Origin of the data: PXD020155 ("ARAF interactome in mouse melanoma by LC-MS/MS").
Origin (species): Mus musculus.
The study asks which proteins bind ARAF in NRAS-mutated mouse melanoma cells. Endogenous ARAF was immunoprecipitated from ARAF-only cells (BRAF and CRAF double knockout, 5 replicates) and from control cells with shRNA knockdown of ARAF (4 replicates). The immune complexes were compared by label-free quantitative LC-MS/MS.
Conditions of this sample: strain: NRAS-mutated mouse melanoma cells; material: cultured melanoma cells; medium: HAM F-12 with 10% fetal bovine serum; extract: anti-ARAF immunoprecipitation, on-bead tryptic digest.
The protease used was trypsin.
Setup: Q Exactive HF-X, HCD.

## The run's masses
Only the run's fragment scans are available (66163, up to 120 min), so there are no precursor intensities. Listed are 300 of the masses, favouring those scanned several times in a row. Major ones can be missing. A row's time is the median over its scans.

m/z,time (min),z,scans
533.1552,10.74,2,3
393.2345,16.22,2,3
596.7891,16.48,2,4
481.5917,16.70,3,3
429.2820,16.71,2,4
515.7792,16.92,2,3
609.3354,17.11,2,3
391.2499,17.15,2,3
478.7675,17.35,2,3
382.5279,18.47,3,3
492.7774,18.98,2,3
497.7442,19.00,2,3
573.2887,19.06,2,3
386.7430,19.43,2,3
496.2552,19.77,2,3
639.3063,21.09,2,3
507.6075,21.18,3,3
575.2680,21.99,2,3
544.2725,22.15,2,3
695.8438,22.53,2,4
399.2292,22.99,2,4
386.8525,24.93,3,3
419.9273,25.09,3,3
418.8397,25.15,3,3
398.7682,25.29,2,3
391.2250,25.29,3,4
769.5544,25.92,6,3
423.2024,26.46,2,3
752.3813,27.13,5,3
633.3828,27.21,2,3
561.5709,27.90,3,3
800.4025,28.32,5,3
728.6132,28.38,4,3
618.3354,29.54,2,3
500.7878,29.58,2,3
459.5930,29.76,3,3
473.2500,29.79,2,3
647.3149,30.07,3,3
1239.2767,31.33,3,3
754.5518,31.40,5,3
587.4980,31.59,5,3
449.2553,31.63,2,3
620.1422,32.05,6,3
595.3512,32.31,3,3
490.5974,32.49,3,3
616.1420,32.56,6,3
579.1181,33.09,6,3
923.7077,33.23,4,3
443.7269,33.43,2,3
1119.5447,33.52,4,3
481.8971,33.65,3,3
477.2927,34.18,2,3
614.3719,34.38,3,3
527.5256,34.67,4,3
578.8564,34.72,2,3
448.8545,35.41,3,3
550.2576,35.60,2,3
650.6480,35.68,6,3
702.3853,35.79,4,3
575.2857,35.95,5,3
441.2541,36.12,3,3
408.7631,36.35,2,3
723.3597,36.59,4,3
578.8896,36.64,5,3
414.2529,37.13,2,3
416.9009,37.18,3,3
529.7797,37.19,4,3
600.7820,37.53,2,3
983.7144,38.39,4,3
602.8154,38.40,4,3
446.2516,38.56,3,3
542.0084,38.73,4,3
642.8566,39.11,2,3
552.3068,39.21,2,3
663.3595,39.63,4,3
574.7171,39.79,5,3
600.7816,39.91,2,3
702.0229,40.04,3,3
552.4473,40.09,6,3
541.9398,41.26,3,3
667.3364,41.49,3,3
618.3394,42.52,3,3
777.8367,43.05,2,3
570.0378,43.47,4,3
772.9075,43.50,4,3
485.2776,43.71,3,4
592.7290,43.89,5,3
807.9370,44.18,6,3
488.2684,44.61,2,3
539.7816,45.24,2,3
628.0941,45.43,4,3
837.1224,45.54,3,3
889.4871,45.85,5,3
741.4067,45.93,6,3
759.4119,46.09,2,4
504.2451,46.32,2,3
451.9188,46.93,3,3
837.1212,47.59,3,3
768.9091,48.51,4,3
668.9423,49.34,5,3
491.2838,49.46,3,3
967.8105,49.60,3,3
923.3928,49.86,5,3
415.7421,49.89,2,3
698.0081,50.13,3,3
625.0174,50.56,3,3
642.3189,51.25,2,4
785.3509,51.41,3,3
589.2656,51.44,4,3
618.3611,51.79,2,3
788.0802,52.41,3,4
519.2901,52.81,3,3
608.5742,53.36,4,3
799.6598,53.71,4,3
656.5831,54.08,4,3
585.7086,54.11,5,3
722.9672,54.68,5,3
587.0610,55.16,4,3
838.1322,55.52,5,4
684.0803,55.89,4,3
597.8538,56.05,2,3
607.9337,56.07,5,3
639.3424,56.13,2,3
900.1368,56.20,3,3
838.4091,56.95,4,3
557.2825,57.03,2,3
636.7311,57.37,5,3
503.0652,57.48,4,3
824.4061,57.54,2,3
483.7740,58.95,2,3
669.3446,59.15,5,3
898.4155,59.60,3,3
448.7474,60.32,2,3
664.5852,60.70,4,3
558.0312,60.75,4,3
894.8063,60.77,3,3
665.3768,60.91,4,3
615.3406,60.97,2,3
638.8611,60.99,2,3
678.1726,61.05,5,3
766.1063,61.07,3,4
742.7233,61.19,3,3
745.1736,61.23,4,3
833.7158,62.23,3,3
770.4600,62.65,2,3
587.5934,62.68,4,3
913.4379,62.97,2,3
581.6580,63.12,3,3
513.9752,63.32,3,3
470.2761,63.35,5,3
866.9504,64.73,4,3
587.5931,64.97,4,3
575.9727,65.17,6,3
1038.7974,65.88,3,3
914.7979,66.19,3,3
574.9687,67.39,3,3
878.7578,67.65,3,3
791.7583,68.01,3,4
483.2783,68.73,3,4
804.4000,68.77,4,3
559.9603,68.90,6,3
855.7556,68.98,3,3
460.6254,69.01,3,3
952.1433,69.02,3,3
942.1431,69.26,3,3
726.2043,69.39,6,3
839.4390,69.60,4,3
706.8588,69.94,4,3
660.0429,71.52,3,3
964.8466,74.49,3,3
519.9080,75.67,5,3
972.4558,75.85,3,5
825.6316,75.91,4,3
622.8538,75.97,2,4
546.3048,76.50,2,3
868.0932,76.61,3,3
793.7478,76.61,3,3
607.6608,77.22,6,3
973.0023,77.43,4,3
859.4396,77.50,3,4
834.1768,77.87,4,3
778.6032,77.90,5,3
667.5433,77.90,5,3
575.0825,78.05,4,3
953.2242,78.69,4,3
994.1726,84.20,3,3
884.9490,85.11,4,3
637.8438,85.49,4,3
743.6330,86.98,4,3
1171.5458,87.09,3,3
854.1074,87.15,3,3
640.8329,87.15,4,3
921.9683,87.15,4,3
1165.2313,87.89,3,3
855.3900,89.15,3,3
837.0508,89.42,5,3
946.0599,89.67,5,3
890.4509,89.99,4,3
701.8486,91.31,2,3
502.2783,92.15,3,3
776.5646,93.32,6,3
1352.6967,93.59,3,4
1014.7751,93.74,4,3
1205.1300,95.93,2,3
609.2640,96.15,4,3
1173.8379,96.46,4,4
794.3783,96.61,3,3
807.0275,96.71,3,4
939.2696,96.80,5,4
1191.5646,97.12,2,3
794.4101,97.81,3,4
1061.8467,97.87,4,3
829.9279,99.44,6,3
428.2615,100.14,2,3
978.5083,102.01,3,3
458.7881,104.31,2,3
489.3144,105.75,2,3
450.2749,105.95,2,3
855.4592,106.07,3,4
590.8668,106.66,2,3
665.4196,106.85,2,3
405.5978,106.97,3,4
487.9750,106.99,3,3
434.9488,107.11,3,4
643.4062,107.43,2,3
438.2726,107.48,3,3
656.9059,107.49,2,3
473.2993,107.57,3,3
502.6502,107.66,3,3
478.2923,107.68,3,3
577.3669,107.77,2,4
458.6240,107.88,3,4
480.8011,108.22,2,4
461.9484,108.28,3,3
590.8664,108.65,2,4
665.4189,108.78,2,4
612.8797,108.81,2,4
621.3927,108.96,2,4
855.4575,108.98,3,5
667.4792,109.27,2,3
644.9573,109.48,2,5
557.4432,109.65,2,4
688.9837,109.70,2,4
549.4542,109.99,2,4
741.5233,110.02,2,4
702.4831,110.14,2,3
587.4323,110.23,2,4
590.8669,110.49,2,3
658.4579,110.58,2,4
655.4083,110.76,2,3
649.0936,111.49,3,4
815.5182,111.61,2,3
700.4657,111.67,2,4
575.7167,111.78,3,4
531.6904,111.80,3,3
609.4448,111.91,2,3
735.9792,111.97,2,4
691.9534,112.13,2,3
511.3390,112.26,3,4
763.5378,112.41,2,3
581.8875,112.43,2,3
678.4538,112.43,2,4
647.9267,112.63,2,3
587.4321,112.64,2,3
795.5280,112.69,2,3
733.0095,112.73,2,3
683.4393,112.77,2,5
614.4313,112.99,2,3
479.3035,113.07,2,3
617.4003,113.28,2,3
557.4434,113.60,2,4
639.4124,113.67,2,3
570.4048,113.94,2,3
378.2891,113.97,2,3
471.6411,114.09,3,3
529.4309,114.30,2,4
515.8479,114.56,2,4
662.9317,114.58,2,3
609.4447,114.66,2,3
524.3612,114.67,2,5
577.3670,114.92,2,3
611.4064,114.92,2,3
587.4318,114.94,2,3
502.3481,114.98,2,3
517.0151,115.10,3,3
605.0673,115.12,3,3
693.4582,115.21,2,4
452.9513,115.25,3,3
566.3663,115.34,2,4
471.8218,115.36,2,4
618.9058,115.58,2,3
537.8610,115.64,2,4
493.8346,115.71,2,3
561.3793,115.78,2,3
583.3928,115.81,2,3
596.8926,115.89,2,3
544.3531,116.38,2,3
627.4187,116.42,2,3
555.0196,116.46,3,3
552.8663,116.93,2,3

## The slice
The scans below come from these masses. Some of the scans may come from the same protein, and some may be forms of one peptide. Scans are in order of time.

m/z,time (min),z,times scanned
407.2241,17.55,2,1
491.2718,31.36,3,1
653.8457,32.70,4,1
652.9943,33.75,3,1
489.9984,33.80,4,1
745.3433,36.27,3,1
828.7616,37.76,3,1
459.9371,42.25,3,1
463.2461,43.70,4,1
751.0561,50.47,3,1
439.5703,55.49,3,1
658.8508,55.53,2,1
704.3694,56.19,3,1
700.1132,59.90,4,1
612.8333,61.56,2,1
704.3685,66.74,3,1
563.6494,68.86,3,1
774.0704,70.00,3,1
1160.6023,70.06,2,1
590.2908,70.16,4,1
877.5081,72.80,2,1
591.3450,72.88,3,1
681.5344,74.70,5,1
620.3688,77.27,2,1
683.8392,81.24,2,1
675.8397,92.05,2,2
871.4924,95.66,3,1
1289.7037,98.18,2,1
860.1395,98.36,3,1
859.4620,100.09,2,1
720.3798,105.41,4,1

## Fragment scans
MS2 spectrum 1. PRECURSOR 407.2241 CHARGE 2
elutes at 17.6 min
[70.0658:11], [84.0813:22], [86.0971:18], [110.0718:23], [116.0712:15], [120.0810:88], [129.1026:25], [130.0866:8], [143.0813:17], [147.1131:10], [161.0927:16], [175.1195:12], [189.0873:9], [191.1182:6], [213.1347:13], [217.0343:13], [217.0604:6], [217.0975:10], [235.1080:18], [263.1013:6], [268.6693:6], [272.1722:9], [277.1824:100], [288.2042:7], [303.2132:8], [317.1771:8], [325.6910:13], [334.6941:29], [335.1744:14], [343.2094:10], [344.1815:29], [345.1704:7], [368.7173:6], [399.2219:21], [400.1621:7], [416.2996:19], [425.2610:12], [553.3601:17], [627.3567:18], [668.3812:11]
Peaks accounted for: nothing assigned
Likeliest peptide: none found

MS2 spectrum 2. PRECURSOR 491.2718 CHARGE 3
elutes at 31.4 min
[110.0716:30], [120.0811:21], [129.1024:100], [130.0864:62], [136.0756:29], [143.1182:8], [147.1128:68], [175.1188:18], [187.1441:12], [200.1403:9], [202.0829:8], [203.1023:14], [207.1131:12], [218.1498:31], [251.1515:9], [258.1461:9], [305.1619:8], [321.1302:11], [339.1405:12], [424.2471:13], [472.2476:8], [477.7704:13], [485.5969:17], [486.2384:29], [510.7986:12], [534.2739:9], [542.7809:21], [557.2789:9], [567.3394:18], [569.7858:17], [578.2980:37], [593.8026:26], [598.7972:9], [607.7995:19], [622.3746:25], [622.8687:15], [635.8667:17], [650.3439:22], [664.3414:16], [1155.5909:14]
Peaks accounted for: y1 +K = 147.1128, y2 +A = 218.1498, y9++ = 510.7986, y10++ +L = 567.3394, y11++ +H = 635.8667, y11+++ = 424.2471, b2 +SN = 202.0829, b3 +H = 339.1405, b8++ = 486.2384, b9++ +I = 542.7809, b10 +A = 1155.5909, b10++ = 578.2980, y1-H2O = 129.1024, y1-NH3 = 130.0864, y2-H2O = 200.1403, b3-H2O = 321.1302, b10-NH3++ = 569.7858, parent-NH3+++ = 485.5969, int. HL = 251.1515, Imm-H = 110.0716, Imm-Y = 136.0756
Likeliest peptide: SNHLYREAIAVAK
Assignment confidence: 0.99
Source protein: Gem-associated protein 5 (Gemin5, Q8BX17)

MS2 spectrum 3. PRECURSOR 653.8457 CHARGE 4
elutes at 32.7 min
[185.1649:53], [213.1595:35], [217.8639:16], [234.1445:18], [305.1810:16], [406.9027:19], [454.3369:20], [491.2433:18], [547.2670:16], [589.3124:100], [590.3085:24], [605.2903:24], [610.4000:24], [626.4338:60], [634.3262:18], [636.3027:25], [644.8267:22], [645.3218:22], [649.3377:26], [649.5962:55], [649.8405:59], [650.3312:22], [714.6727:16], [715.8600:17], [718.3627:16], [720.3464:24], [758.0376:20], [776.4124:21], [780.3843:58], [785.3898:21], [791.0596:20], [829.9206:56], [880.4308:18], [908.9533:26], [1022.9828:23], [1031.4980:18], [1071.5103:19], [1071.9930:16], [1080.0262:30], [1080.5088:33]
Peaks accounted for: y2 +SK = 234.1445, y3 +A = 305.1810, y5 +GE = 491.2433, y6 +N = 605.2903, y7 +L = 718.3627, y10 +PSE = 1031.4980, y13++ +DRK = 715.8600, y14++ +E = 780.3843, y15++ +V = 829.9206, y16++ +T = 880.4308, y17++ +G = 908.9533, y20++ +GGN = 1022.9828, y21++ +N = 1080.0262, y21+++ = 720.3464, y22+++ +I = 758.0376, y23+++ +V = 791.0596, b4 = 454.3369, b13++ = 649.3377, b17+++ = 589.3124, y12-NH3++ = 649.8405, y21-NH3++ = 1071.5103, parent-NH3++++ = 649.5962, int. LV-CO = 185.1649, int. LV = 213.1595
Likeliest peptide: KLVINGGNGTVEDRKPSELNGEASK
Assignment confidence: 0.99
Source protein: CD44 antigen (Cd44, P15379)

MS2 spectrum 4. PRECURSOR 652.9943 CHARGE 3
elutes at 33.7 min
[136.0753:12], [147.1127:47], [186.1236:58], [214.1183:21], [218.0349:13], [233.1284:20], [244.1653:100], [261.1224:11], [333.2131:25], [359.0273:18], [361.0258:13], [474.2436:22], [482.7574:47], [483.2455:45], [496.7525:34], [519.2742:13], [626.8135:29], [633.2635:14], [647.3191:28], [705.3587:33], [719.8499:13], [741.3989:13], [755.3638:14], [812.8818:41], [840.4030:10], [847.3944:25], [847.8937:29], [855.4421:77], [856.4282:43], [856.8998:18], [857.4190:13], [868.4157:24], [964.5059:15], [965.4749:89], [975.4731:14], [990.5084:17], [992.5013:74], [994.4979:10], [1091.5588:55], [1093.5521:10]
Peaks accounted for: y1 +K = 147.1127, y3 +SV = 333.2131, y5 +AD = 519.2742, y6 +W = 705.3587, y7 +Y = 868.4157, y8 +P = 965.4749, y8++ = 483.2455, b7 = 741.3989, b8 +N = 855.4421, b9 +H = 992.5013, b9++ = 496.7525, b11++ +PY = 626.8135, b12++ +W = 719.8499, b13++ +A = 755.3638, b14++ +D = 812.8818, b9-NH3 = 975.4731, b15-H2O++ = 847.3944, b15-NH3++ = 847.8937, a9 = 964.5059, parent-NH3+++ = 647.3191, int. PY-CO = 233.1284, int. PY = 261.1224, int. PYWAD = 633.2635, Imm-Y = 136.0753
Likeliest peptide: GSLRQQANHPYWADSVK
Assignment confidence: 0.99
Source protein: DNA topoisomerase 3-beta-1 (Top3b, Q9Z321)

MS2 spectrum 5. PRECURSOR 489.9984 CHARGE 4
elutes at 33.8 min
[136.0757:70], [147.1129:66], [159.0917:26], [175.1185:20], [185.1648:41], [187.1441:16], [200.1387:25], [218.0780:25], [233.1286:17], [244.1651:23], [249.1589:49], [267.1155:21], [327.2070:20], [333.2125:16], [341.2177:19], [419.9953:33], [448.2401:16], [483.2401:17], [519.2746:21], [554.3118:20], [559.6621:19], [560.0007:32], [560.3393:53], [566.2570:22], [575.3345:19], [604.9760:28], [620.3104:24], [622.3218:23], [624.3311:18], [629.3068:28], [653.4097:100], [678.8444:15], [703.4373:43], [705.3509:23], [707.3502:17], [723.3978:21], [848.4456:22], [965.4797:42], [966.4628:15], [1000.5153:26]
Same neutral mass as scan 4, at another charge and at about the same time. The peaks in common include scan 4's y1, y3, y5, y6, y8 and y8++.
Peaks accounted for: y1 +K = 147.1129, y3 +SV = 333.2125, y4 +D = 448.2401, y5 +A = 519.2746, y6 +W = 705.3509, y8 +PY = 965.4797, y8++ = 483.2401, y15+++ = 604.9760, Imm-Y = 136.0757, Imm-W = 159.0917
Likeliest peptide: GSLRQQANHPYWADSVK
Assignment confidence: 0.90
Source protein: DNA topoisomerase 3-beta-1 (Top3b, Q9Z321)

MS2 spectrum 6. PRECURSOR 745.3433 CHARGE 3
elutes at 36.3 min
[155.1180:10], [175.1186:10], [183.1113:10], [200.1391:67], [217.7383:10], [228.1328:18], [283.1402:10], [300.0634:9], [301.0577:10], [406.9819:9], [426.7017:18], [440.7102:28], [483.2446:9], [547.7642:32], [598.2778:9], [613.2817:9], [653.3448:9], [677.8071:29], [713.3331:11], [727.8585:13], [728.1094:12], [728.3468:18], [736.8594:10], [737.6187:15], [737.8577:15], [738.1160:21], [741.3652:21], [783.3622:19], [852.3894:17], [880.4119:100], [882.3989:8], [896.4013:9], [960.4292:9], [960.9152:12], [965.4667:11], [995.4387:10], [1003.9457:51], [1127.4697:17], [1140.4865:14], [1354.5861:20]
Peaks accounted for: y5 = 598.2778, y7 +AN = 783.3622, y8 +P = 880.4119, y8++ = 440.7102, y10 +ME = 1140.4865, y16++ = 960.4292, y17++ +S = 1003.9457, b2 +NL = 228.1328, b7 = 852.3894, b7++ = 426.7017, b8 +L = 965.4667, b8++ = 483.2446, b9++ +E = 547.7642, b10++ +M = 613.2817, b11 +E = 1354.5861, b11++ = 677.8071, y17-NH3++ = 995.4387, a2 = 200.1391, int. PAN = 283.1402
Likeliest peptide: NLSEDRHLEMEPANSSNYK
Assignment confidence: 0.99
Source protein: CWF19-like protein 2 (Cwf19l2, Q8BG79)

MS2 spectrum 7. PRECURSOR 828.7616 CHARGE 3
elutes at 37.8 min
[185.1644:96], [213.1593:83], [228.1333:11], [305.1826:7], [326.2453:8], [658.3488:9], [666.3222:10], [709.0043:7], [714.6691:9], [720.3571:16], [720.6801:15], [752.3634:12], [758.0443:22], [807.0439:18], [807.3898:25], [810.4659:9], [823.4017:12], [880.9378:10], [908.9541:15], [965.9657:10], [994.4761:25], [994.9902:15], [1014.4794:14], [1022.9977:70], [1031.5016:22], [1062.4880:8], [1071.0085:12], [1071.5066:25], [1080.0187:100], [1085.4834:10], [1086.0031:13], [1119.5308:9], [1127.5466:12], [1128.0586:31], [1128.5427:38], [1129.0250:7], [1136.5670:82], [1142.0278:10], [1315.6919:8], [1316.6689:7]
Compared with scan 3, this peptide measures about 128.09 Da lighter. Shared peaks include scan 3's y3, y10, y17++, y20++, y21++ and y22+++. Shifted by that mass: scan 3's b4 to 326.2453 (b3 here).
Peaks accounted for: y3 +ASK = 305.1826, y10 = 1031.5016, y12 +RK = 1315.6919, y12++ = 658.3488, y17++ = 908.9541, y18++ +N = 965.9657, y19++ +G = 994.4761, y20++ +G = 1022.9977, y21++ +N = 1080.0187, y22++ +I = 1136.5670, y22+++ = 758.0443, b2 +LV = 213.1593, b3 +I = 326.2453, y10-NH3 = 1014.4794, y21-H2O++ = 1071.0085, y21-NH3++ = 1071.5066, y22-H2O++ = 1127.5466, y22-NH3++ = 1128.0586, a2 = 185.1644, int. IN = 228.1333
Likeliest peptide: LVINGGNGTVEDRKPSELNGEASK
Assignment confidence: 0.90
Source protein: CD44 antigen (Cd44, P15379)

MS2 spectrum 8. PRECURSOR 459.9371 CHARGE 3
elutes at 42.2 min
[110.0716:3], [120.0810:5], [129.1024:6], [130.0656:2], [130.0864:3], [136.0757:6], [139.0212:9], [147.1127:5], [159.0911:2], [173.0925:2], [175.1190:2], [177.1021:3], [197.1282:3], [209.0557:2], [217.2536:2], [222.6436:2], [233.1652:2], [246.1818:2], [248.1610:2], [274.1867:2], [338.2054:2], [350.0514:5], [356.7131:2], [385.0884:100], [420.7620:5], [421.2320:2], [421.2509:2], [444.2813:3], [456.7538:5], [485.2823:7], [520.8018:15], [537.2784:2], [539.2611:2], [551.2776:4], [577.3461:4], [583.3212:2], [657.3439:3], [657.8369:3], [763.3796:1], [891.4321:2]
Peaks accounted for: y1 +K = 147.1127, y7++ = 420.7620, y8++ +E = 485.2823, y9++ +A = 520.8018, y10++ +L = 577.3461, b3 +[-17.0265]-QLL = 338.2054, y1-H2O = 129.1024, y1-NH3 = 130.0864, a2 = 197.1282
Likeliest peptide: [-17.0265]-QLLAEGINRPRK
Assignment confidence: 0.90
Source protein: DNA topoisomerase 3-beta-1 (Top3b, Q9Z321)

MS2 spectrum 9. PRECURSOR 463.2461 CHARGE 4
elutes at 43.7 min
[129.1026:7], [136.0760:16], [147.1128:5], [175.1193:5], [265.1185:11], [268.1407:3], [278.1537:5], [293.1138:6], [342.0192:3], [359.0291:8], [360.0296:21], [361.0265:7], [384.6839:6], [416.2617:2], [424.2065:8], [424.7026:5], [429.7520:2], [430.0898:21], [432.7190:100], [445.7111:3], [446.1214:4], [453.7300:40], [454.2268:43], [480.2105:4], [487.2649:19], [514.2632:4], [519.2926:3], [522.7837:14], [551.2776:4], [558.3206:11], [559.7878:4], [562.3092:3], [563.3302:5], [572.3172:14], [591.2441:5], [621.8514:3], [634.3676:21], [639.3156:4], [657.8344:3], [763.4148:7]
Peaks accounted for: y1 +K = 147.1128, y2 +M = 278.1537, y4 +SD = 480.2105, b7++ = 429.7520, b8++ +D = 487.2649, b9++ +A = 522.7837, b10++ +V = 572.3172, b11++ +V = 621.8514, y1-H2O = 129.1026, y5-NH3 = 591.2441
Likeliest peptide: LIGRRFDDAVVQSDMK
Assignment confidence: 0.99
Source protein: Heat shock cognate 71 kDa protein (Hspa8, P63017)

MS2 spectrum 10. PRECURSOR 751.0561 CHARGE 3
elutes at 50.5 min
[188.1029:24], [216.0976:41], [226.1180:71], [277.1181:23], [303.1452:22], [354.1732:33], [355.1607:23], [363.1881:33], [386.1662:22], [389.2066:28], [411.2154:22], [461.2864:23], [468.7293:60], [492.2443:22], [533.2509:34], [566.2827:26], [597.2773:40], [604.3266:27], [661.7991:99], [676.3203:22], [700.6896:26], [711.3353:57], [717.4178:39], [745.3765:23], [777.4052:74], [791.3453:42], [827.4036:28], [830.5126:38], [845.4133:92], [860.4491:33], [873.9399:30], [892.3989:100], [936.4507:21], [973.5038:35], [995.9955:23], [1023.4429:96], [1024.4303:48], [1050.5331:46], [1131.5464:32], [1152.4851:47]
Peaks accounted for: y3 +TDK = 363.1881, y5 +IQ = 604.3266, y6 +L = 717.4178, b7++ = 411.2154, b8 +D = 936.4507, b8++ = 468.7293, b9++ +E = 533.2509, b10++ +Q = 597.2773, b11++ +E = 661.7991, b12++ +V = 711.3353, parent-NH3+++ = 745.3765
Likeliest peptide: RLGVEHEDEQEVILIQTDK
Assignment confidence: 0.99
Source protein: CWF19-like protein 2 (Cwf19l2, Q8BG79)
Looks chimeric with: GGSFEMTDDDSAIR, charge 2, m/z 750.82; its peaks: y6 = 676.3203, y8 = 892.3989, y9 = 1023.4429, y10 = 1152.4851

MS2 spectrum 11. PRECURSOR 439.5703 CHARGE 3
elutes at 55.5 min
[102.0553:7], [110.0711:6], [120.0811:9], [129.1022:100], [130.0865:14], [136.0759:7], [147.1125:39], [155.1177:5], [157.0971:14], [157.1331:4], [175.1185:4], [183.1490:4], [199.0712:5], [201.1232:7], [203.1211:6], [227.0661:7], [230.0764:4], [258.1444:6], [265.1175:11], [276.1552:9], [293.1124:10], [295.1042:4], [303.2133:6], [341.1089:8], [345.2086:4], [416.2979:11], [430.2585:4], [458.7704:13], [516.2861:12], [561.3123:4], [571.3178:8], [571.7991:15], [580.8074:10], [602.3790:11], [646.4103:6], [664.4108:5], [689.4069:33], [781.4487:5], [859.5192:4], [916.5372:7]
Peaks accounted for: y1 +K = 147.1125, y2 +R = 303.2133, y3 +L = 416.2979, y4 +W = 602.3790, y5 +S = 689.4069, y5++ = 345.2086, y7 +GL = 859.5192, y7++ = 430.2585, y8 +G = 916.5372, y8++ = 458.7704, y9++ +D = 516.2861, y10++ +E = 580.8074, b2 +GV = 157.0971, y1-NH3 = 130.0865, y10-H2O++ = 571.7991, a2 = 129.1022, a3 = 258.1444, int. LS = 201.1232, int. DGG = 230.0764, Imm-E = 102.0553
Likeliest peptide: GVEDGGLSWLRK
Assignment confidence: 0.99
Source protein: CWF19-like protein 2 (Cwf19l2, Q8BG79)

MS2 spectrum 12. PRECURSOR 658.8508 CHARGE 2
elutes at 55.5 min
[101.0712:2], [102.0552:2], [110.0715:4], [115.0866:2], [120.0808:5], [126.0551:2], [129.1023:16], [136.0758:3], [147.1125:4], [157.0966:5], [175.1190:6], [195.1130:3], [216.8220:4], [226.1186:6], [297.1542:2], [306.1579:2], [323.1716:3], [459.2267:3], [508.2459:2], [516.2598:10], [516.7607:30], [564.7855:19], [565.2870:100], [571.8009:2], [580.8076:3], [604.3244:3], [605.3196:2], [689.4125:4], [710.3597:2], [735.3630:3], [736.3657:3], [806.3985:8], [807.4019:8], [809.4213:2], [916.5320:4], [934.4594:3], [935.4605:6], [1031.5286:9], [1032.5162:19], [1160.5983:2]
Same neutral mass as scan 11, in a different charge state and at about the same time. The peaks in common include that scan's b2, y1, y5, y8 and y10++.
Peaks accounted for: y1 +K = 147.1125, y5 = 689.4125, y8 +GGL = 916.5320, y10 +ED = 1160.5983, y10++ = 580.8076, b2 +GV = 157.0966, y10-H2O++ = 571.8009, a2 = 129.1023, Imm-E = 102.0552
Likeliest peptide: GVEDGGLSWLRK
Assignment confidence: 0.90
Source protein: CWF19-like protein 2 (Cwf19l2, Q8BG79)
Looks chimeric with: ADPPQAMNALMR, charge 2, m/z 657.82; its peaks: y1 = 175.1190, y2 = 306.1579, y5 = 604.3244, y6 = 735.3630, y7 = 806.3985, y8 = 934.4594

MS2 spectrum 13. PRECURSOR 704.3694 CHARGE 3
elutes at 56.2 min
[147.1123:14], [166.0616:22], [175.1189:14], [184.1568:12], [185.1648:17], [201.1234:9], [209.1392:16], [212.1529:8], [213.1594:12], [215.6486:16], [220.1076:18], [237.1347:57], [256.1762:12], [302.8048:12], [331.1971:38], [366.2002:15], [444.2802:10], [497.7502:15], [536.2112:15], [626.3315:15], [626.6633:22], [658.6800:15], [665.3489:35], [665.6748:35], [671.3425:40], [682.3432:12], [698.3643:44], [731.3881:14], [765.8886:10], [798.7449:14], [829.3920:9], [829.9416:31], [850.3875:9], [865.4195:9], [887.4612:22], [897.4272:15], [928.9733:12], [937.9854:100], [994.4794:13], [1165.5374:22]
Peaks accounted for: y1 +R = 175.1189, y3++ +RV = 215.6486, y5 +WD = 731.3881, y5++ = 366.2002, y13++ = 829.9416, y14++ +D = 887.4612, y15++ +T = 937.9854, y16+++ +H = 671.3425, b2 +VH = 237.1347, y2-H2O = 256.1762, y6-NH3 = 829.3920, y15-H2O++ = 928.9733, b12-NH3++ = 682.3432, a2 = 209.1392, parent-H2O+++ = 698.3643, int. SL = 201.1234
Likeliest peptide: VHTDKEESLLLDWDRVR
Assignment confidence: 0.90
Source protein: DNA topoisomerase 3-beta-1 (Top3b, Q9Z321)

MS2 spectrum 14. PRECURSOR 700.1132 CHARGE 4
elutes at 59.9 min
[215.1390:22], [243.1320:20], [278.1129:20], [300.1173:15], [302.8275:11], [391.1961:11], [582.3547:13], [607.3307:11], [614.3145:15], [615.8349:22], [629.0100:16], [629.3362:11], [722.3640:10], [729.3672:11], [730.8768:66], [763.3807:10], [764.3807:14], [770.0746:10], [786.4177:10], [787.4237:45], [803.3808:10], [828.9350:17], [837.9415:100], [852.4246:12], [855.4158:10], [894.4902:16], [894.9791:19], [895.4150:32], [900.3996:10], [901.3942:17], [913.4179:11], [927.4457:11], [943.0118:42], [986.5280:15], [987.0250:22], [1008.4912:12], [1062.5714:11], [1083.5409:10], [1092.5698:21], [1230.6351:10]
Peaks accounted for: y11++ = 615.8349, y13++ +TE = 730.8768, y14++ +I = 787.4237, y15++ +T = 837.9415, y16++ +I = 894.4902, y17++ +P = 943.0118, y17+++ = 629.0100, y18++ +S = 986.5280, y20++ +PD = 1092.5698, b6 = 614.3145, b9 +PDS = 913.4179, y13-NH3++ = 722.3640, y15-H2O++ = 828.9350, b9-H2O = 895.4150, int. IT = 215.1390, int. LE = 243.1320, int. PDS = 300.1173, y18++ isotope = 987.0250
Likeliest peptide: AVLESNPDSPITITEPYRTLSGHTAK
Assignment confidence: 0.90
Source protein: a variant or close relative of Gem-associated protein 5 (Gemin5, Q8BX17)

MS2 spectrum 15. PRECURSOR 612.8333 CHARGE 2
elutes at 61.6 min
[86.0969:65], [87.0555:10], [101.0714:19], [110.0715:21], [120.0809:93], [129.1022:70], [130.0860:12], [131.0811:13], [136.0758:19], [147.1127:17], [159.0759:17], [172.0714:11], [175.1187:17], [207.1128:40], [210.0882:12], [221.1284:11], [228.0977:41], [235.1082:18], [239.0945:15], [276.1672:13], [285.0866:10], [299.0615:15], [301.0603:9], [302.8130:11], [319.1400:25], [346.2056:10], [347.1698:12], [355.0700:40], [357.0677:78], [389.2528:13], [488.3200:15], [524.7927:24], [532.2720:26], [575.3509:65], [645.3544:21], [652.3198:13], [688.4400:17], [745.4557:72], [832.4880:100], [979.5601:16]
Peaks accounted for: y1 +R = 175.1187, y2 +T = 276.1672, y3 +L = 389.2528, y4 +V = 488.3200, y5 +S = 575.3509, y6 +I = 688.4400, y7 +G = 745.4557, y8 +S = 832.4880, y9 +F = 979.5601, b2 +AS = 159.0759, y10-H2O++ = 524.7927, b3-H2O = 228.0977, a2 = 131.0811, int. SF-CO = 207.1128, int. SF = 235.1082, Imm-L/I = 86.0969, Imm-F = 120.0809
Likeliest peptide: ASSFSGISVLTR
Assignment confidence: 0.99
Source protein: R3H domain containing 1 (R3hdm1, E9Q9Q2)

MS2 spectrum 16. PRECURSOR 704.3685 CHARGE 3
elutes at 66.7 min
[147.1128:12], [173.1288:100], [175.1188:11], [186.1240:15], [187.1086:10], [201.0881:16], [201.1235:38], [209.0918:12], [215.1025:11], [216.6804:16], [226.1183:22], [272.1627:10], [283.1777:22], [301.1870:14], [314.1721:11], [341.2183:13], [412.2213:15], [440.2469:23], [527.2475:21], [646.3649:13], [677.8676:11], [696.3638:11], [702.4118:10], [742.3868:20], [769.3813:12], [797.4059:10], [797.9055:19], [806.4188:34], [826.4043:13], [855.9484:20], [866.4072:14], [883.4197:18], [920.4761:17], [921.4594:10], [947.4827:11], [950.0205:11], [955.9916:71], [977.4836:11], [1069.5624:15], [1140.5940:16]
Peaks accounted for: y1 +K = 147.1128, y8 = 1069.5624, y9 +A = 1140.5940, y11++ +TL = 677.8676, y12++ +E = 742.3868, y13++ +Q = 806.4188, y14++ +V = 855.9484, y15++ +E = 920.4761, y16++ +A = 955.9916, b2 +TV = 201.1235, b3 +A = 272.1627, y13-H2O++ = 797.4059, y13-NH3++ = 797.9055, y16-NH3++ = 947.4827, a2 = 173.1288, int. AE = 201.0881, int. LAE = 314.1721
Likeliest peptide: TVAEVQETLAEMIRQHQK
Assignment confidence: 0.99
Source protein: Gem-associated protein 5 (Gemin5, Q8BX17)

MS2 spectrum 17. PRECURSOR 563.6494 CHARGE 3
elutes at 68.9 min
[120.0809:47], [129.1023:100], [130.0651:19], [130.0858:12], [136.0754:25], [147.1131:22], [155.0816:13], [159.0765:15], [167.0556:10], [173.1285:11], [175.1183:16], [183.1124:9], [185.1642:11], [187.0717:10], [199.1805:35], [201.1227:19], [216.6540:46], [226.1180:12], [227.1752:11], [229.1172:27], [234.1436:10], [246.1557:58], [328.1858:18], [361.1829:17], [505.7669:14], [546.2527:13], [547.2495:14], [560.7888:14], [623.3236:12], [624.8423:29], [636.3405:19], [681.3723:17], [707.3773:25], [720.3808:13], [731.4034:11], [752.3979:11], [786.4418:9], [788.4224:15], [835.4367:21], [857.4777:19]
Peaks accounted for: y1 +R = 175.1183, y2 +A = 246.1557, y3 +D = 361.1829, y5 +FK = 636.3405, y6 +A = 707.3773, y7 +Q = 835.4367, y10++ +DAV = 560.7888, y11++ +K = 624.8423, y12++ +L = 681.3723, y14++ +DV = 788.4224, b2 +ID = 229.1172, b3 +V = 328.1858, a2 = 201.1227, int. DA-CO = 159.0765, int. DA = 187.0717, Imm-F = 120.0809
Likeliest peptide: IDVLKDAVQAFKDAR
Assignment confidence: 0.99
Source protein: Serum response factor-binding protein 1 (Srfbp1, Q9CZ91)

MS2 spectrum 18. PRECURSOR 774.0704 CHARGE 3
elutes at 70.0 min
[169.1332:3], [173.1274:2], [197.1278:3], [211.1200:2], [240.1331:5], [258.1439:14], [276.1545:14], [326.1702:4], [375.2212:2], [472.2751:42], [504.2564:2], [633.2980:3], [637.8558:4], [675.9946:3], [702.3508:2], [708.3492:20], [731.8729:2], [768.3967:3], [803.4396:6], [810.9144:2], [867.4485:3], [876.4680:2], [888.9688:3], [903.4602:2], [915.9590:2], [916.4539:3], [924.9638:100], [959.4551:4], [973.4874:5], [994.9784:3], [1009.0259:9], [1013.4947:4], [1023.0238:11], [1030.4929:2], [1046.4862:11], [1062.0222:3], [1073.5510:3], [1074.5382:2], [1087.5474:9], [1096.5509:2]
Peaks accounted for: y2 +EK = 276.1545, y4 +PV = 472.2751, y11++ = 637.8558, b4 = 504.2564, b5 +E = 633.2980, b9 = 1046.4862, b12++ +LFR = 731.8729, b14++ +GT = 810.9144, b15++ +L = 867.4485, b16++ +D = 924.9638, b17++ +P = 973.4874, b18++ +V = 1023.0238, b19++ +E = 1087.5474, y2-H2O = 258.1439, b2-NH3 = 211.1200, b16-H2O++ = 915.9590, b16-NH3++ = 916.4539, parent-NH3+++ = 768.3967, int. PV-CO = 169.1332, int. PV = 197.1278, int. LDP = 326.1702
Likeliest peptide: ARFEELNADLFRGTLDPVEK
Assignment confidence: 0.99
Source protein: Heat shock cognate 71 kDa protein (Hspa8, P63017)

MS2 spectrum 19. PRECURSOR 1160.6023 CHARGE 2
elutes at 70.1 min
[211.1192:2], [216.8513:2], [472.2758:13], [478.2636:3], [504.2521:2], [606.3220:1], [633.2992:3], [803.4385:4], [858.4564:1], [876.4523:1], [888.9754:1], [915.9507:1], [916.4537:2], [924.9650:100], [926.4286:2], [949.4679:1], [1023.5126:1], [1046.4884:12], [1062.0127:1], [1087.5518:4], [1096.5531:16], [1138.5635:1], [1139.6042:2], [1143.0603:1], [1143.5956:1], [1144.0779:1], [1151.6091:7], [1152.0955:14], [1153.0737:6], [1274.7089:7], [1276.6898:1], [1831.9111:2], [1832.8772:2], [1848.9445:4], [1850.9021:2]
The same neutral mass as scan 18, at another charge and at about the same time. Recurring here: scan 18's b4, b5, b9, b16++, b19++ and y4.
Peaks accounted for: y4 = 472.2758, y8 = 858.4564, y11 +LFR = 1274.7089, b4 = 504.2521, b5 +E = 633.2992, b9 = 1046.4884, b16++ = 924.9650, b19++ +PVE = 1087.5518, b2-NH3 = 211.1192, b16-NH3 = 1831.9111, b16-NH3++ = 916.4537, parent-NH3++ = 1152.0955
Likeliest peptide: ARFEELNADLFRGTLDPVEK
Assignment confidence: 0.90
Source protein: Heat shock cognate 71 kDa protein (Hspa8, P63017)

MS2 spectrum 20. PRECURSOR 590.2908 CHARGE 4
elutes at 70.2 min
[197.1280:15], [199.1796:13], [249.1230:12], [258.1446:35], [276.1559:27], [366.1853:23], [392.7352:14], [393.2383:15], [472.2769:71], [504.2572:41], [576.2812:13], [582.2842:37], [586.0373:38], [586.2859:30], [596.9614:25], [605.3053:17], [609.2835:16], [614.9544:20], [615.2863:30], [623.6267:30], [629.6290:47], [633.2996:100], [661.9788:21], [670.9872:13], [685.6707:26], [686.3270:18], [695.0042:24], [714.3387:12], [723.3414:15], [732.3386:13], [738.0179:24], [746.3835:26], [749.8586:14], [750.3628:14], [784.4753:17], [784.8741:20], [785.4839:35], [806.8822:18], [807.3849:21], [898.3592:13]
Peaks accounted for: y2 +EK = 276.1559, y4 +PV = 472.2769, y13++ = 749.8586, y14++ +N = 806.8822, b4 = 504.2572, b5 +E = 633.2996, b6 +L = 746.3835, b16+++ = 629.6290, b17+++ +P = 661.9788, b18+++ +V = 695.0042, b19+++ +E = 738.0179, y2-H2O = 258.1446, b5-H2O = 615.2863, a5 = 605.3053, parent-NH3++++ = 586.0373, int. PV = 197.1280, parent-NH3++++ isotope = 586.2859, y13++ isotope = 750.3628, y14++ isotope = 807.3849
Likeliest peptide: ARFEELNADLFRGTLDPVEK with a calcium ion in place of two protons (+37.947 Da) (unlocalised)
Assignment confidence: 0.40
Source protein: Heat shock cognate 71 kDa protein (Hspa8, P63017), if the peptide is right

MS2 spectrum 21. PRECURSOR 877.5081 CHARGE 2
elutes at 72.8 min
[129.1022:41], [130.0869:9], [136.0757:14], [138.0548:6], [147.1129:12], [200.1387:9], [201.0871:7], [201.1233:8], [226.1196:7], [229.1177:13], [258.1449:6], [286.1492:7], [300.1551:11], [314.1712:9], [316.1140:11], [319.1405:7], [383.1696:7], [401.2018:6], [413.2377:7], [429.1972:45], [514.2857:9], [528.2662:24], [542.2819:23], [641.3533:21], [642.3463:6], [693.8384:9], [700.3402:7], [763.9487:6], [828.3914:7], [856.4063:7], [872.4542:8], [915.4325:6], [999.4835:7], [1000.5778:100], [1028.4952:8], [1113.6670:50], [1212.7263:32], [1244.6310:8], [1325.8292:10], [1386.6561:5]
Peaks accounted for: y1 +K = 147.1129, y9 = 1000.5778, y10 +L = 1113.6670, y11 +V = 1212.7263, y12 +L = 1325.8292, b2 +ID = 229.1177, b3 +A = 300.1551, b4 +E = 429.1972, b5 +L = 542.2819, b6 +V = 641.3533, y1-H2O = 129.1022, y1-NH3 = 130.0869, y2-H2O = 258.1449, a2 = 201.1233, a4 = 401.2018, a5 = 514.2857, int. AE = 201.0871, int. AEL = 314.1712, int. DAE = 316.1140, int. AELV = 413.2377
Likeliest peptide: IDAELVLPTIRSAVEK
Assignment confidence: 0.90
Source protein: DNA topoisomerase 3-beta-1 (Top3b, Q9Z321)

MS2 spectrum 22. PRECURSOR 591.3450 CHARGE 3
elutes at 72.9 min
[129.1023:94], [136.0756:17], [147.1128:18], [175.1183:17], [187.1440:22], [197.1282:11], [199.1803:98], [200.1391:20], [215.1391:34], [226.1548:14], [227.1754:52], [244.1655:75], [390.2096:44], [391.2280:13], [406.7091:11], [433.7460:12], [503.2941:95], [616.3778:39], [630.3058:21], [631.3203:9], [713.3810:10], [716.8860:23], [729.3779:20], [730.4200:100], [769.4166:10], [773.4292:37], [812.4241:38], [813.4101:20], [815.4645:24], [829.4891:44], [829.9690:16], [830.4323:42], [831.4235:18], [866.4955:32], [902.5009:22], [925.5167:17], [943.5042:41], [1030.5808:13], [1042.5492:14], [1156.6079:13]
Peaks accounted for: y1 +K = 147.1128, y2 +P = 244.1655, y7 = 815.4645, y8 +S = 902.5009, y13++ = 716.8860, y14++ +L = 773.4292, y15++ +L = 829.9690, b2 +LL = 227.1754, y1-H2O = 129.1023, y2-H2O = 226.1548, a2 = 199.1803
Likeliest peptide: LLLTATEKSPVDLFPK
Assignment confidence: 0.99
Source protein: tRNA methyltransferase 10 homolog C (Trmt10c, Q3UFY8)
Looks chimeric with: TKGVDEVTIVNILTNR, charge 3, m/z 591.33; its peaks: y1 = 175.1183, y3 = 390.2096, y4 = 503.2941, y5 = 616.3778, b6 = 630.3058, b7 = 729.3779, y6 = 730.4200, y7 = 829.4891, b9 = 943.5042

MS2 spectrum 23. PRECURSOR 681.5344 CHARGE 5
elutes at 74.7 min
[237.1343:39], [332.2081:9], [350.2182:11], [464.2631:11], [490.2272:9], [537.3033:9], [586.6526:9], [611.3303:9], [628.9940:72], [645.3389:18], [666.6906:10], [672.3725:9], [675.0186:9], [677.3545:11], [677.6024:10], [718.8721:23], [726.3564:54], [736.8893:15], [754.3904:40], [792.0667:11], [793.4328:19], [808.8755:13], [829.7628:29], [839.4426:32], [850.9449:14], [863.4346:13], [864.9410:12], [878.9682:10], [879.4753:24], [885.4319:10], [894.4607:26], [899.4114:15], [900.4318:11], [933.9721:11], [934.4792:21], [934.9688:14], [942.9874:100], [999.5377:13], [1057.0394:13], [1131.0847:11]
Peaks accounted for: y10++ = 537.3033, y12++ +TD = 645.3389, y13++ +F = 718.8721, y14++ +A = 754.3904, b16++ = 899.4114, b15-H2O++ = 808.8755
Likeliest peptide: VEIIANDQGNRTTPSYVAFTDTERLIGDAAK, carrying a calcium ion in place of two protons (+37.947 Da) at an undetermined site
Assignment confidence: 0.40
Source protein: Heat shock cognate 71 kDa protein (Hspa8, P63017) (or a close relative), if the peptide is right

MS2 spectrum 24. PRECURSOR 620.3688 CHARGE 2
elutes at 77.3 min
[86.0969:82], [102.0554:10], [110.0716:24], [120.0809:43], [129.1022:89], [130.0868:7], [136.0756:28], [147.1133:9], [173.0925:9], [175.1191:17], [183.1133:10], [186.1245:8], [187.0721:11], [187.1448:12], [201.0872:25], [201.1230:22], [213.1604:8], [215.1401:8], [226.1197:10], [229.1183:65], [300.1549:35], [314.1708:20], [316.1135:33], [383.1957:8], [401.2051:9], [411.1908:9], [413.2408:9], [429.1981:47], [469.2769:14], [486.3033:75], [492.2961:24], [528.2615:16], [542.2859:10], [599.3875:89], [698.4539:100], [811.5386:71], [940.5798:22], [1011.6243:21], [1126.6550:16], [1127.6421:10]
Compared with scan 21, this peptide measures about 514.28 Da lighter. Shared peaks include that scan's b2, b3, b4 and b5. Moved by the same mass: scan 21's y9 to 486.3033 (y4 here), y10 to 599.3875 (y5 here), y11 to 698.4539 (y6 here), y12 to 811.5386 (y7 here).
Peaks accounted for: y1 +R = 175.1191, y4 +PTI = 486.3033, y5 +L = 599.3875, y6 +V = 698.4539, y7 +L = 811.5386, y8 +E = 940.5798, y9 +A = 1011.6243, y10 +D = 1126.6550, b2 +ID = 229.1183, b3 +A = 300.1549, b4 +E = 429.1981, b5 +L = 542.2859, y4-NH3 = 469.2769, b4-H2O = 411.1908, a2 = 201.1230, a4 = 401.2051, int. AE-CO = 173.0925, int. DA = 187.0721, int. TI-CO = 187.1448, int. AE = 201.0872, int. LV = 213.1604, int. TI = 215.1401, int. AEL = 314.1708, int. DAE = 316.1135, int. AELV = 413.2408, Imm-L/I = 86.0969, Imm-E = 102.0554
Likeliest peptide: IDAELVLPTIR
Assignment confidence: 0.99
Source protein: DNA topoisomerase 3-beta-1 (Top3b, Q9Z321)

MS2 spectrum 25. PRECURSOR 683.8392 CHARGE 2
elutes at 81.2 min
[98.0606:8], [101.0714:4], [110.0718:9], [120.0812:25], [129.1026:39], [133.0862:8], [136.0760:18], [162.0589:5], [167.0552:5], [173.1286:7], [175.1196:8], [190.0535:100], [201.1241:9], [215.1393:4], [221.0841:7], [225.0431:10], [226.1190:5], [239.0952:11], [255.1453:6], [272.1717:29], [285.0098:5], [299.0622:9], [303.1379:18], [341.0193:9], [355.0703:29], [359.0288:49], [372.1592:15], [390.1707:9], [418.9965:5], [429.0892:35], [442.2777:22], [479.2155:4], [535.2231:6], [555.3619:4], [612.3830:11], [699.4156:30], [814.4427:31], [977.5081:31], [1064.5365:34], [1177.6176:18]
Peaks accounted for: y1 +R = 175.1196, y2 +P = 272.1717, y4 +GL = 442.2777, y5 +I = 555.3619, y6 +G = 612.3830, y7 +S = 699.4156, y8 +D = 814.4427, y9 +Y = 977.5081, y10 +S = 1064.5365, y11 +L = 1177.6176, b1 +[+42.0106]-M[+15.9949] = 190.0535, b2 +L = 303.1379, b3 +S = 390.1707, y2-NH3 = 255.1453, b3-H2O = 372.1592, b4-H2O = 535.2231, a1 = 162.0589, int. LS-CO = 173.1286, int. LS = 201.1241, int. LSYD = 479.2155, Imm-Y = 136.0760
Likeliest peptide: [+42.0106]-M[+15.9949]LSYDSGIGLPR
Assignment confidence: 0.99
Source protein: Ataxin 2-like (Atxn2l, Q3TGG2)

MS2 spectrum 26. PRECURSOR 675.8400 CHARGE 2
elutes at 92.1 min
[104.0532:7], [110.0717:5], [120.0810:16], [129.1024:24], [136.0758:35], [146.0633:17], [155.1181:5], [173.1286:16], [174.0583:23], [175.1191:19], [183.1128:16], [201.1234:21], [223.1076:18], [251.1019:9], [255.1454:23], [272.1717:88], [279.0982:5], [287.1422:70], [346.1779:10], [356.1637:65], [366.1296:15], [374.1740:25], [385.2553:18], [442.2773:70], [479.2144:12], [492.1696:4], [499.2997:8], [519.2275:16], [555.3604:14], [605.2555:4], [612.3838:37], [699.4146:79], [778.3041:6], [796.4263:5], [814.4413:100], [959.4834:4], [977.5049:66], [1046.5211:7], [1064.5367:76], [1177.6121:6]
Relative to scan 25, the neutral mass is about 16.00 Da lighter. Shared peaks include scan 25's y4, y5, y6, y7, y8, y9, y10 and y11. Moved by the same mass: scan 25's b1 to 174.0583, b2 to 287.1422, b3 to 374.1740.
Peaks accounted for: y1 +R = 175.1191, y2 +P = 272.1717, y3 +L = 385.2553, y4 +G = 442.2773, y5 +I = 555.3604, y6 +G = 612.3838, y7 +S = 699.4146, y8 +D = 814.4413, y9 +Y = 977.5049, y10 +S = 1064.5367, y11 +L = 1177.6121, b1 +[+42.0106]-M = 174.0583, b2 +L = 287.1422, b3 +S = 374.1740, y2-NH3 = 255.1454, y8-H2O = 796.4263, y10-H2O = 1046.5211, b3-H2O = 356.1637, b4-H2O = 519.2275, b7-H2O = 778.3041, a1 = 146.0633, a3 = 346.1779, int. LS-CO = 173.1286, int. LS-H2O = 183.1128, int. LS = 201.1234, int. SY-CO = 223.1076, int. SY = 251.1019, int. YD = 279.0982, int. SYD = 366.1296, int. LSYD = 479.2144, Imm-M = 104.0532, Imm-Y = 136.0758
Likeliest peptide: [+42.0106]-MLSYDSGIGLPR
Assignment confidence: 0.99
Source protein: Ataxin 2-like (Atxn2l, Q3TGG2)

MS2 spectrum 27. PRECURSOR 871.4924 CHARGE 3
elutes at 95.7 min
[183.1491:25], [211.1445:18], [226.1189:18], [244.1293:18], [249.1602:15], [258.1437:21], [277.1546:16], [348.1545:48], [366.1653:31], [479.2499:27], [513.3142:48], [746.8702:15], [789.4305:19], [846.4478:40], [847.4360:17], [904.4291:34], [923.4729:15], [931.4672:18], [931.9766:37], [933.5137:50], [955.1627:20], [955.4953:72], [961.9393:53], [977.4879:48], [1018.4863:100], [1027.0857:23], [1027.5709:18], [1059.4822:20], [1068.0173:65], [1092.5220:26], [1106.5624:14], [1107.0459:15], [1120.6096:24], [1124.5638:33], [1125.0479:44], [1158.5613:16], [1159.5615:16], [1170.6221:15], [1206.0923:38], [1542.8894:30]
Peaks accounted for: y7 = 933.5137, b14 = 1542.8894, b18++ = 1027.0857, y2-NH3 = 258.1437
Likeliest peptide: VGILTLRDYVLELGHPYLWVQK
Assignment confidence: 0.60
Source protein: THO complex subunit 5 homolog (Thoc5, Q8BKT7), if the peptide is right

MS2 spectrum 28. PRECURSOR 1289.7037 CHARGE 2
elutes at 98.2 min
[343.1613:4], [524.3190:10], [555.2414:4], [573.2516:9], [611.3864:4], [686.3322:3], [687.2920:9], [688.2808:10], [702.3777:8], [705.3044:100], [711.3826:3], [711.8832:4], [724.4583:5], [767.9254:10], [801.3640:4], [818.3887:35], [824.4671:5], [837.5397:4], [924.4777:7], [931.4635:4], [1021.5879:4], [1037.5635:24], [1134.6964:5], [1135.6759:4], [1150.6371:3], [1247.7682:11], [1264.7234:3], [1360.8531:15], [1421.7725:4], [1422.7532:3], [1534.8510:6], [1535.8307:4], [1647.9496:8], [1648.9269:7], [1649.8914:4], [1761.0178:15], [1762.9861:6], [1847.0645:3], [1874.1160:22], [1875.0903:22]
Peaks accounted for: y7 = 705.3044, y8 +L = 818.3887, y9 +L = 931.4635, b9 = 924.4777, b10 +I = 1037.5635, b14 = 1421.7725, b14++ = 711.3826, b15 +L = 1534.8510, b15++ = 767.9254, b16 +L = 1647.9496, b16++ = 824.4671, b17 +L = 1761.0178, b18 +L = 1874.1160, y7-H2O = 687.2920, y7-NH3 = 688.2808, y8-NH3 = 801.3640, b14-H2O++ = 702.3777, b23-NH3++ = 1150.6371, int. PTGS = 343.1613, int. PKGQI = 524.3190, int. PTGSTE = 573.2516, b14++ isotope = 711.8832
Likeliest peptide: AALEEPKGQIPSSLLLLLPTGSTEN
Assignment confidence: 0.90
Source protein: Ataxin 2 (Atxn2, F6U2C2)

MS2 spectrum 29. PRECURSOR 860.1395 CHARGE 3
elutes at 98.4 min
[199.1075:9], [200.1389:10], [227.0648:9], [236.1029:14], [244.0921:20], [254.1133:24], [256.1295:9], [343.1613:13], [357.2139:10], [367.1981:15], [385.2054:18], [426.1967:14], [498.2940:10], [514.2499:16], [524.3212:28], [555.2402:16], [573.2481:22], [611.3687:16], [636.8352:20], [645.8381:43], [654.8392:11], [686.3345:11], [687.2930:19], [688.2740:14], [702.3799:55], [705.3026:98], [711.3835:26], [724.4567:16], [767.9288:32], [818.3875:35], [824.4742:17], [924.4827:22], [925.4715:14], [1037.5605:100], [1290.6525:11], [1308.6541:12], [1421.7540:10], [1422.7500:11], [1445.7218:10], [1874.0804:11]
Same neutral mass as scan 28, in a different charge state and at about the same time. Shared peaks include scan 28's b10, b14, b14++, b15++, b16++, b18, y7 and y8.
Peaks accounted for: y7 = 705.3026, y8 +L = 818.3875, b4 = 385.2054, b5 +E = 514.2499, b9 = 924.4827, b10 +I = 1037.5605, b13 +PSS = 1308.6541, b13++ = 654.8392, b14 +L = 1421.7540, b14++ = 711.3835, b15++ +L = 767.9288, b16++ +L = 824.4742, b18 +LL = 1874.0804, y2-H2O = 244.0921, y7-H2O = 687.2930, y7-NH3 = 688.2740, b4-H2O = 367.1981, b13-H2O = 1290.6525, b13-H2O++ = 645.8381, b14-H2O++ = 702.3799, a4 = 357.2139, int. PT = 199.1075, int. PTG = 256.1295, int. PTGS = 343.1613, int. PSSLL = 498.2940, int. PKGQI = 524.3212, int. PTGSTE = 573.2481, b14 isotope = 1422.7500
Likeliest peptide: AALEEPKGQIPSSLLLLLPTGSTEN
Assignment confidence: 0.90
Source protein: Ataxin 2 (Atxn2, F6U2C2)

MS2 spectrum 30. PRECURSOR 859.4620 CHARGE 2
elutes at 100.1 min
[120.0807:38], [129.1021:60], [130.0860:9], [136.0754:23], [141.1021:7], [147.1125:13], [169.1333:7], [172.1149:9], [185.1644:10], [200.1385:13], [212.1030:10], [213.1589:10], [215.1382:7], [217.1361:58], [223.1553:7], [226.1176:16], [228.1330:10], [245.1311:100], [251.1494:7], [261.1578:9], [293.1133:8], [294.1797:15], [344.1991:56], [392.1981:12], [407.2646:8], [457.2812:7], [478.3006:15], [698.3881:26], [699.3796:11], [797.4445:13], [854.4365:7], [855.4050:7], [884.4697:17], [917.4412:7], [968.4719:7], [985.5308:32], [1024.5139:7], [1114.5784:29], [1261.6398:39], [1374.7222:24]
Peaks accounted for: y1 +K = 147.1125, y2 +F = 294.1797, y3 +I = 407.2646, y4 +A = 478.3006, y6 +GY = 698.3881, y7 +V = 797.4445, y9 +TS = 985.5308, y10 +E = 1114.5784, y11 +F = 1261.6398, y12 +L = 1374.7222, b2 +ML = 245.1311, b3 +V = 344.1991, b4 +L = 457.2812, y1-H2O = 129.1021, y1-NH3 = 130.0860, a2 = 217.1361, int. LV-CO = 185.1644, int. LV = 213.1589, int. LF = 261.1578, Imm-F = 120.0807, Imm-Y = 136.0754
Likeliest peptide: MLVLFETSVGYAIFK
Assignment confidence: 0.99
Source protein: Nucleolar protein 58 (Nop58, Q6DFW4)

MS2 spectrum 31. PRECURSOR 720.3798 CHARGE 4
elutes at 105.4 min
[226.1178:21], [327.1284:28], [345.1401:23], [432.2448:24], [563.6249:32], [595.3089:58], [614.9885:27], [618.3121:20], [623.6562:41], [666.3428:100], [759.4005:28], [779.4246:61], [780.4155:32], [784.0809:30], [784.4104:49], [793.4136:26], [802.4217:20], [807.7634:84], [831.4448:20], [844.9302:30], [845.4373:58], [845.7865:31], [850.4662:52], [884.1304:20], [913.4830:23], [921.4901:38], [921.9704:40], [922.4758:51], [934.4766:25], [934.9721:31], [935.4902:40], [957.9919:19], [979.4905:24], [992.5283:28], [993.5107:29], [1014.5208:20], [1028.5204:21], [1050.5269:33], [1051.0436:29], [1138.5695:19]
Peaks accounted for: y4 = 432.2448, y5 +Y = 595.3089, y6 +A = 666.3428, y7 +I = 779.4246, y8 +A = 850.4662, y9 +A = 921.4901, y10 +A = 992.5283, y22+++ = 784.0809, y23+++ +A = 807.7634, b4 = 345.1401, b16++ = 844.9302, b19++ +PTA = 979.4905, b21++ +AA = 1050.5269, b4-H2O = 327.1284, b18-H2O++ = 934.9721, b18-NH3++ = 935.4902, y22+++ isotope = 784.4104, b16++ isotope = 845.4373
Likeliest peptide: DAGTIAGLNVLRIINEPTAAAIAYGLDK and a calcium ion in place of two protons (+37.947 Da), position not fixed by the fragments
Assignment confidence: 0.40
Source protein: Heat shock cognate 71 kDa protein (Hspa8, P63017), if the peptide is right

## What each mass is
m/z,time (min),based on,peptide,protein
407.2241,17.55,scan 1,unassigned,-
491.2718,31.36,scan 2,SNHLYREAIAVAK,Gemin5
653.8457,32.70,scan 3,KLVINGGNGTVEDRKPSELNGEASK,Cd44
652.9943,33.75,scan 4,GSLRQQANHPYWADSVK,Top3b
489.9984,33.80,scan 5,GSLRQQANHPYWADSVK,Top3b
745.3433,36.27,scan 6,NLSEDRHLEMEPANSSNYK,Cwf19l2
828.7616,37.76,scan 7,LVINGGNGTVEDRKPSELNGEASK,Cd44
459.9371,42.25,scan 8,[-17.0265]-QLLAEGINRPRK,Top3b
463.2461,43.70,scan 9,LIGRRFDDAVVQSDMK,Hspa8
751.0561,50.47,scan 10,RLGVEHEDEQEVILIQTDK,Cwf19l2
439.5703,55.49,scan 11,GVEDGGLSWLRK,Cwf19l2
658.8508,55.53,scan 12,GVEDGGLSWLRK,Cwf19l2
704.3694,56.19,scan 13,VHTDKEESLLLDWDRVR,Top3b
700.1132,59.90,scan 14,AVLESNPDSPITITEPYRTLSGHTAK,a variant or close relative of Gemin5
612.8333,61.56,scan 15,ASSFSGISVLTR,R3hdm1
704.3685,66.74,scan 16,TVAEVQETLAEMIRQHQK,Gemin5
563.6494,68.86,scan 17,IDVLKDAVQAFKDAR,Srfbp1
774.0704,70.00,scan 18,ARFEELNADLFRGTLDPVEK,Hspa8
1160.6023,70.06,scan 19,ARFEELNADLFRGTLDPVEK,Hspa8
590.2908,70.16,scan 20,"ARFEELNADLFRGTLDPVEK plus a calcium ion in place of two protons (+37.947 Da), site not determined (only a guess)","Hspa8, if the peptide is right"
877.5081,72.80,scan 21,IDAELVLPTIRSAVEK,Top3b
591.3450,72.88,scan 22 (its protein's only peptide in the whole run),LLLTATEKSPVDLFPK,Trmt10c (rests on one peptide)
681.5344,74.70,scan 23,"VEIIANDQGNRTTPSYVAFTDTERLIGDAAK plus a calcium ion in place of two protons (+37.947 Da), site not determined (only a guess)","Hspa8 (or a close relative), if the peptide is right"
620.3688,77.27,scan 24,IDAELVLPTIR,Top3b
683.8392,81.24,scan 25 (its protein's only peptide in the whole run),[+42.0106]-M[+15.9949]LSYDSGIGLPR,Atxn2l (rests on one peptide)
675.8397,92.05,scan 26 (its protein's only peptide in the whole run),[+42.0106]-MLSYDSGIGLPR,Atxn2l (rests on one peptide)
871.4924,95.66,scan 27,VGILTLRDYVLELGHPYLWVQK (uncertain),"Thoc5, if the peptide is right"
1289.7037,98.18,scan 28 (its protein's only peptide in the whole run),AALEEPKGQIPSSLLLLLPTGSTEN,Atxn2 (rests on one peptide)
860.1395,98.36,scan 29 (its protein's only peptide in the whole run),AALEEPKGQIPSSLLLLLPTGSTEN,Atxn2 (rests on one peptide)
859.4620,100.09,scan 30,MLVLFETSVGYAIFK,Nop58
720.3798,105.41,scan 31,DAGTIAGLNVLRIINEPTAAAIAYGLDK + a calcium ion in place of two protons (+37.947 Da) (site open) (only a guess),"Hspa8, if the peptide is right"

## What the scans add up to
- Scans 2, 14 and 16: 3 peptides of Gem-associated protein 5 (Gemin5, Q8BX17) or of its close relatives.
- Scans 3 and 7: 2 peptides of CD44 antigen (Cd44, P15379). These scans cover residues 717-741 of its 778 residues.
- Scans 4, 5, 8, 13, 21 and 24: 5 peptides of DNA topoisomerase 3-beta-1 (Top3b, Q9Z321). These scans cover residues 247-263, 352-380 and 551-566 of its 862 residues.
- Scans 6, 10, 11 and 12: 3 peptides of CWF19-like protein 2 (Cwf19l2, Q8BG79). These scans cover residues 220-231, 308-326 and 528-546 of its 887 residues.
- Scans 9, 18 and 19: 2 peptides of Heat shock cognate 71 kDa protein (Hspa8, P63017). These scans cover residues 73-88 and 300-319 of its 646 residues. Scans 20, 23 and 31 may belong here too.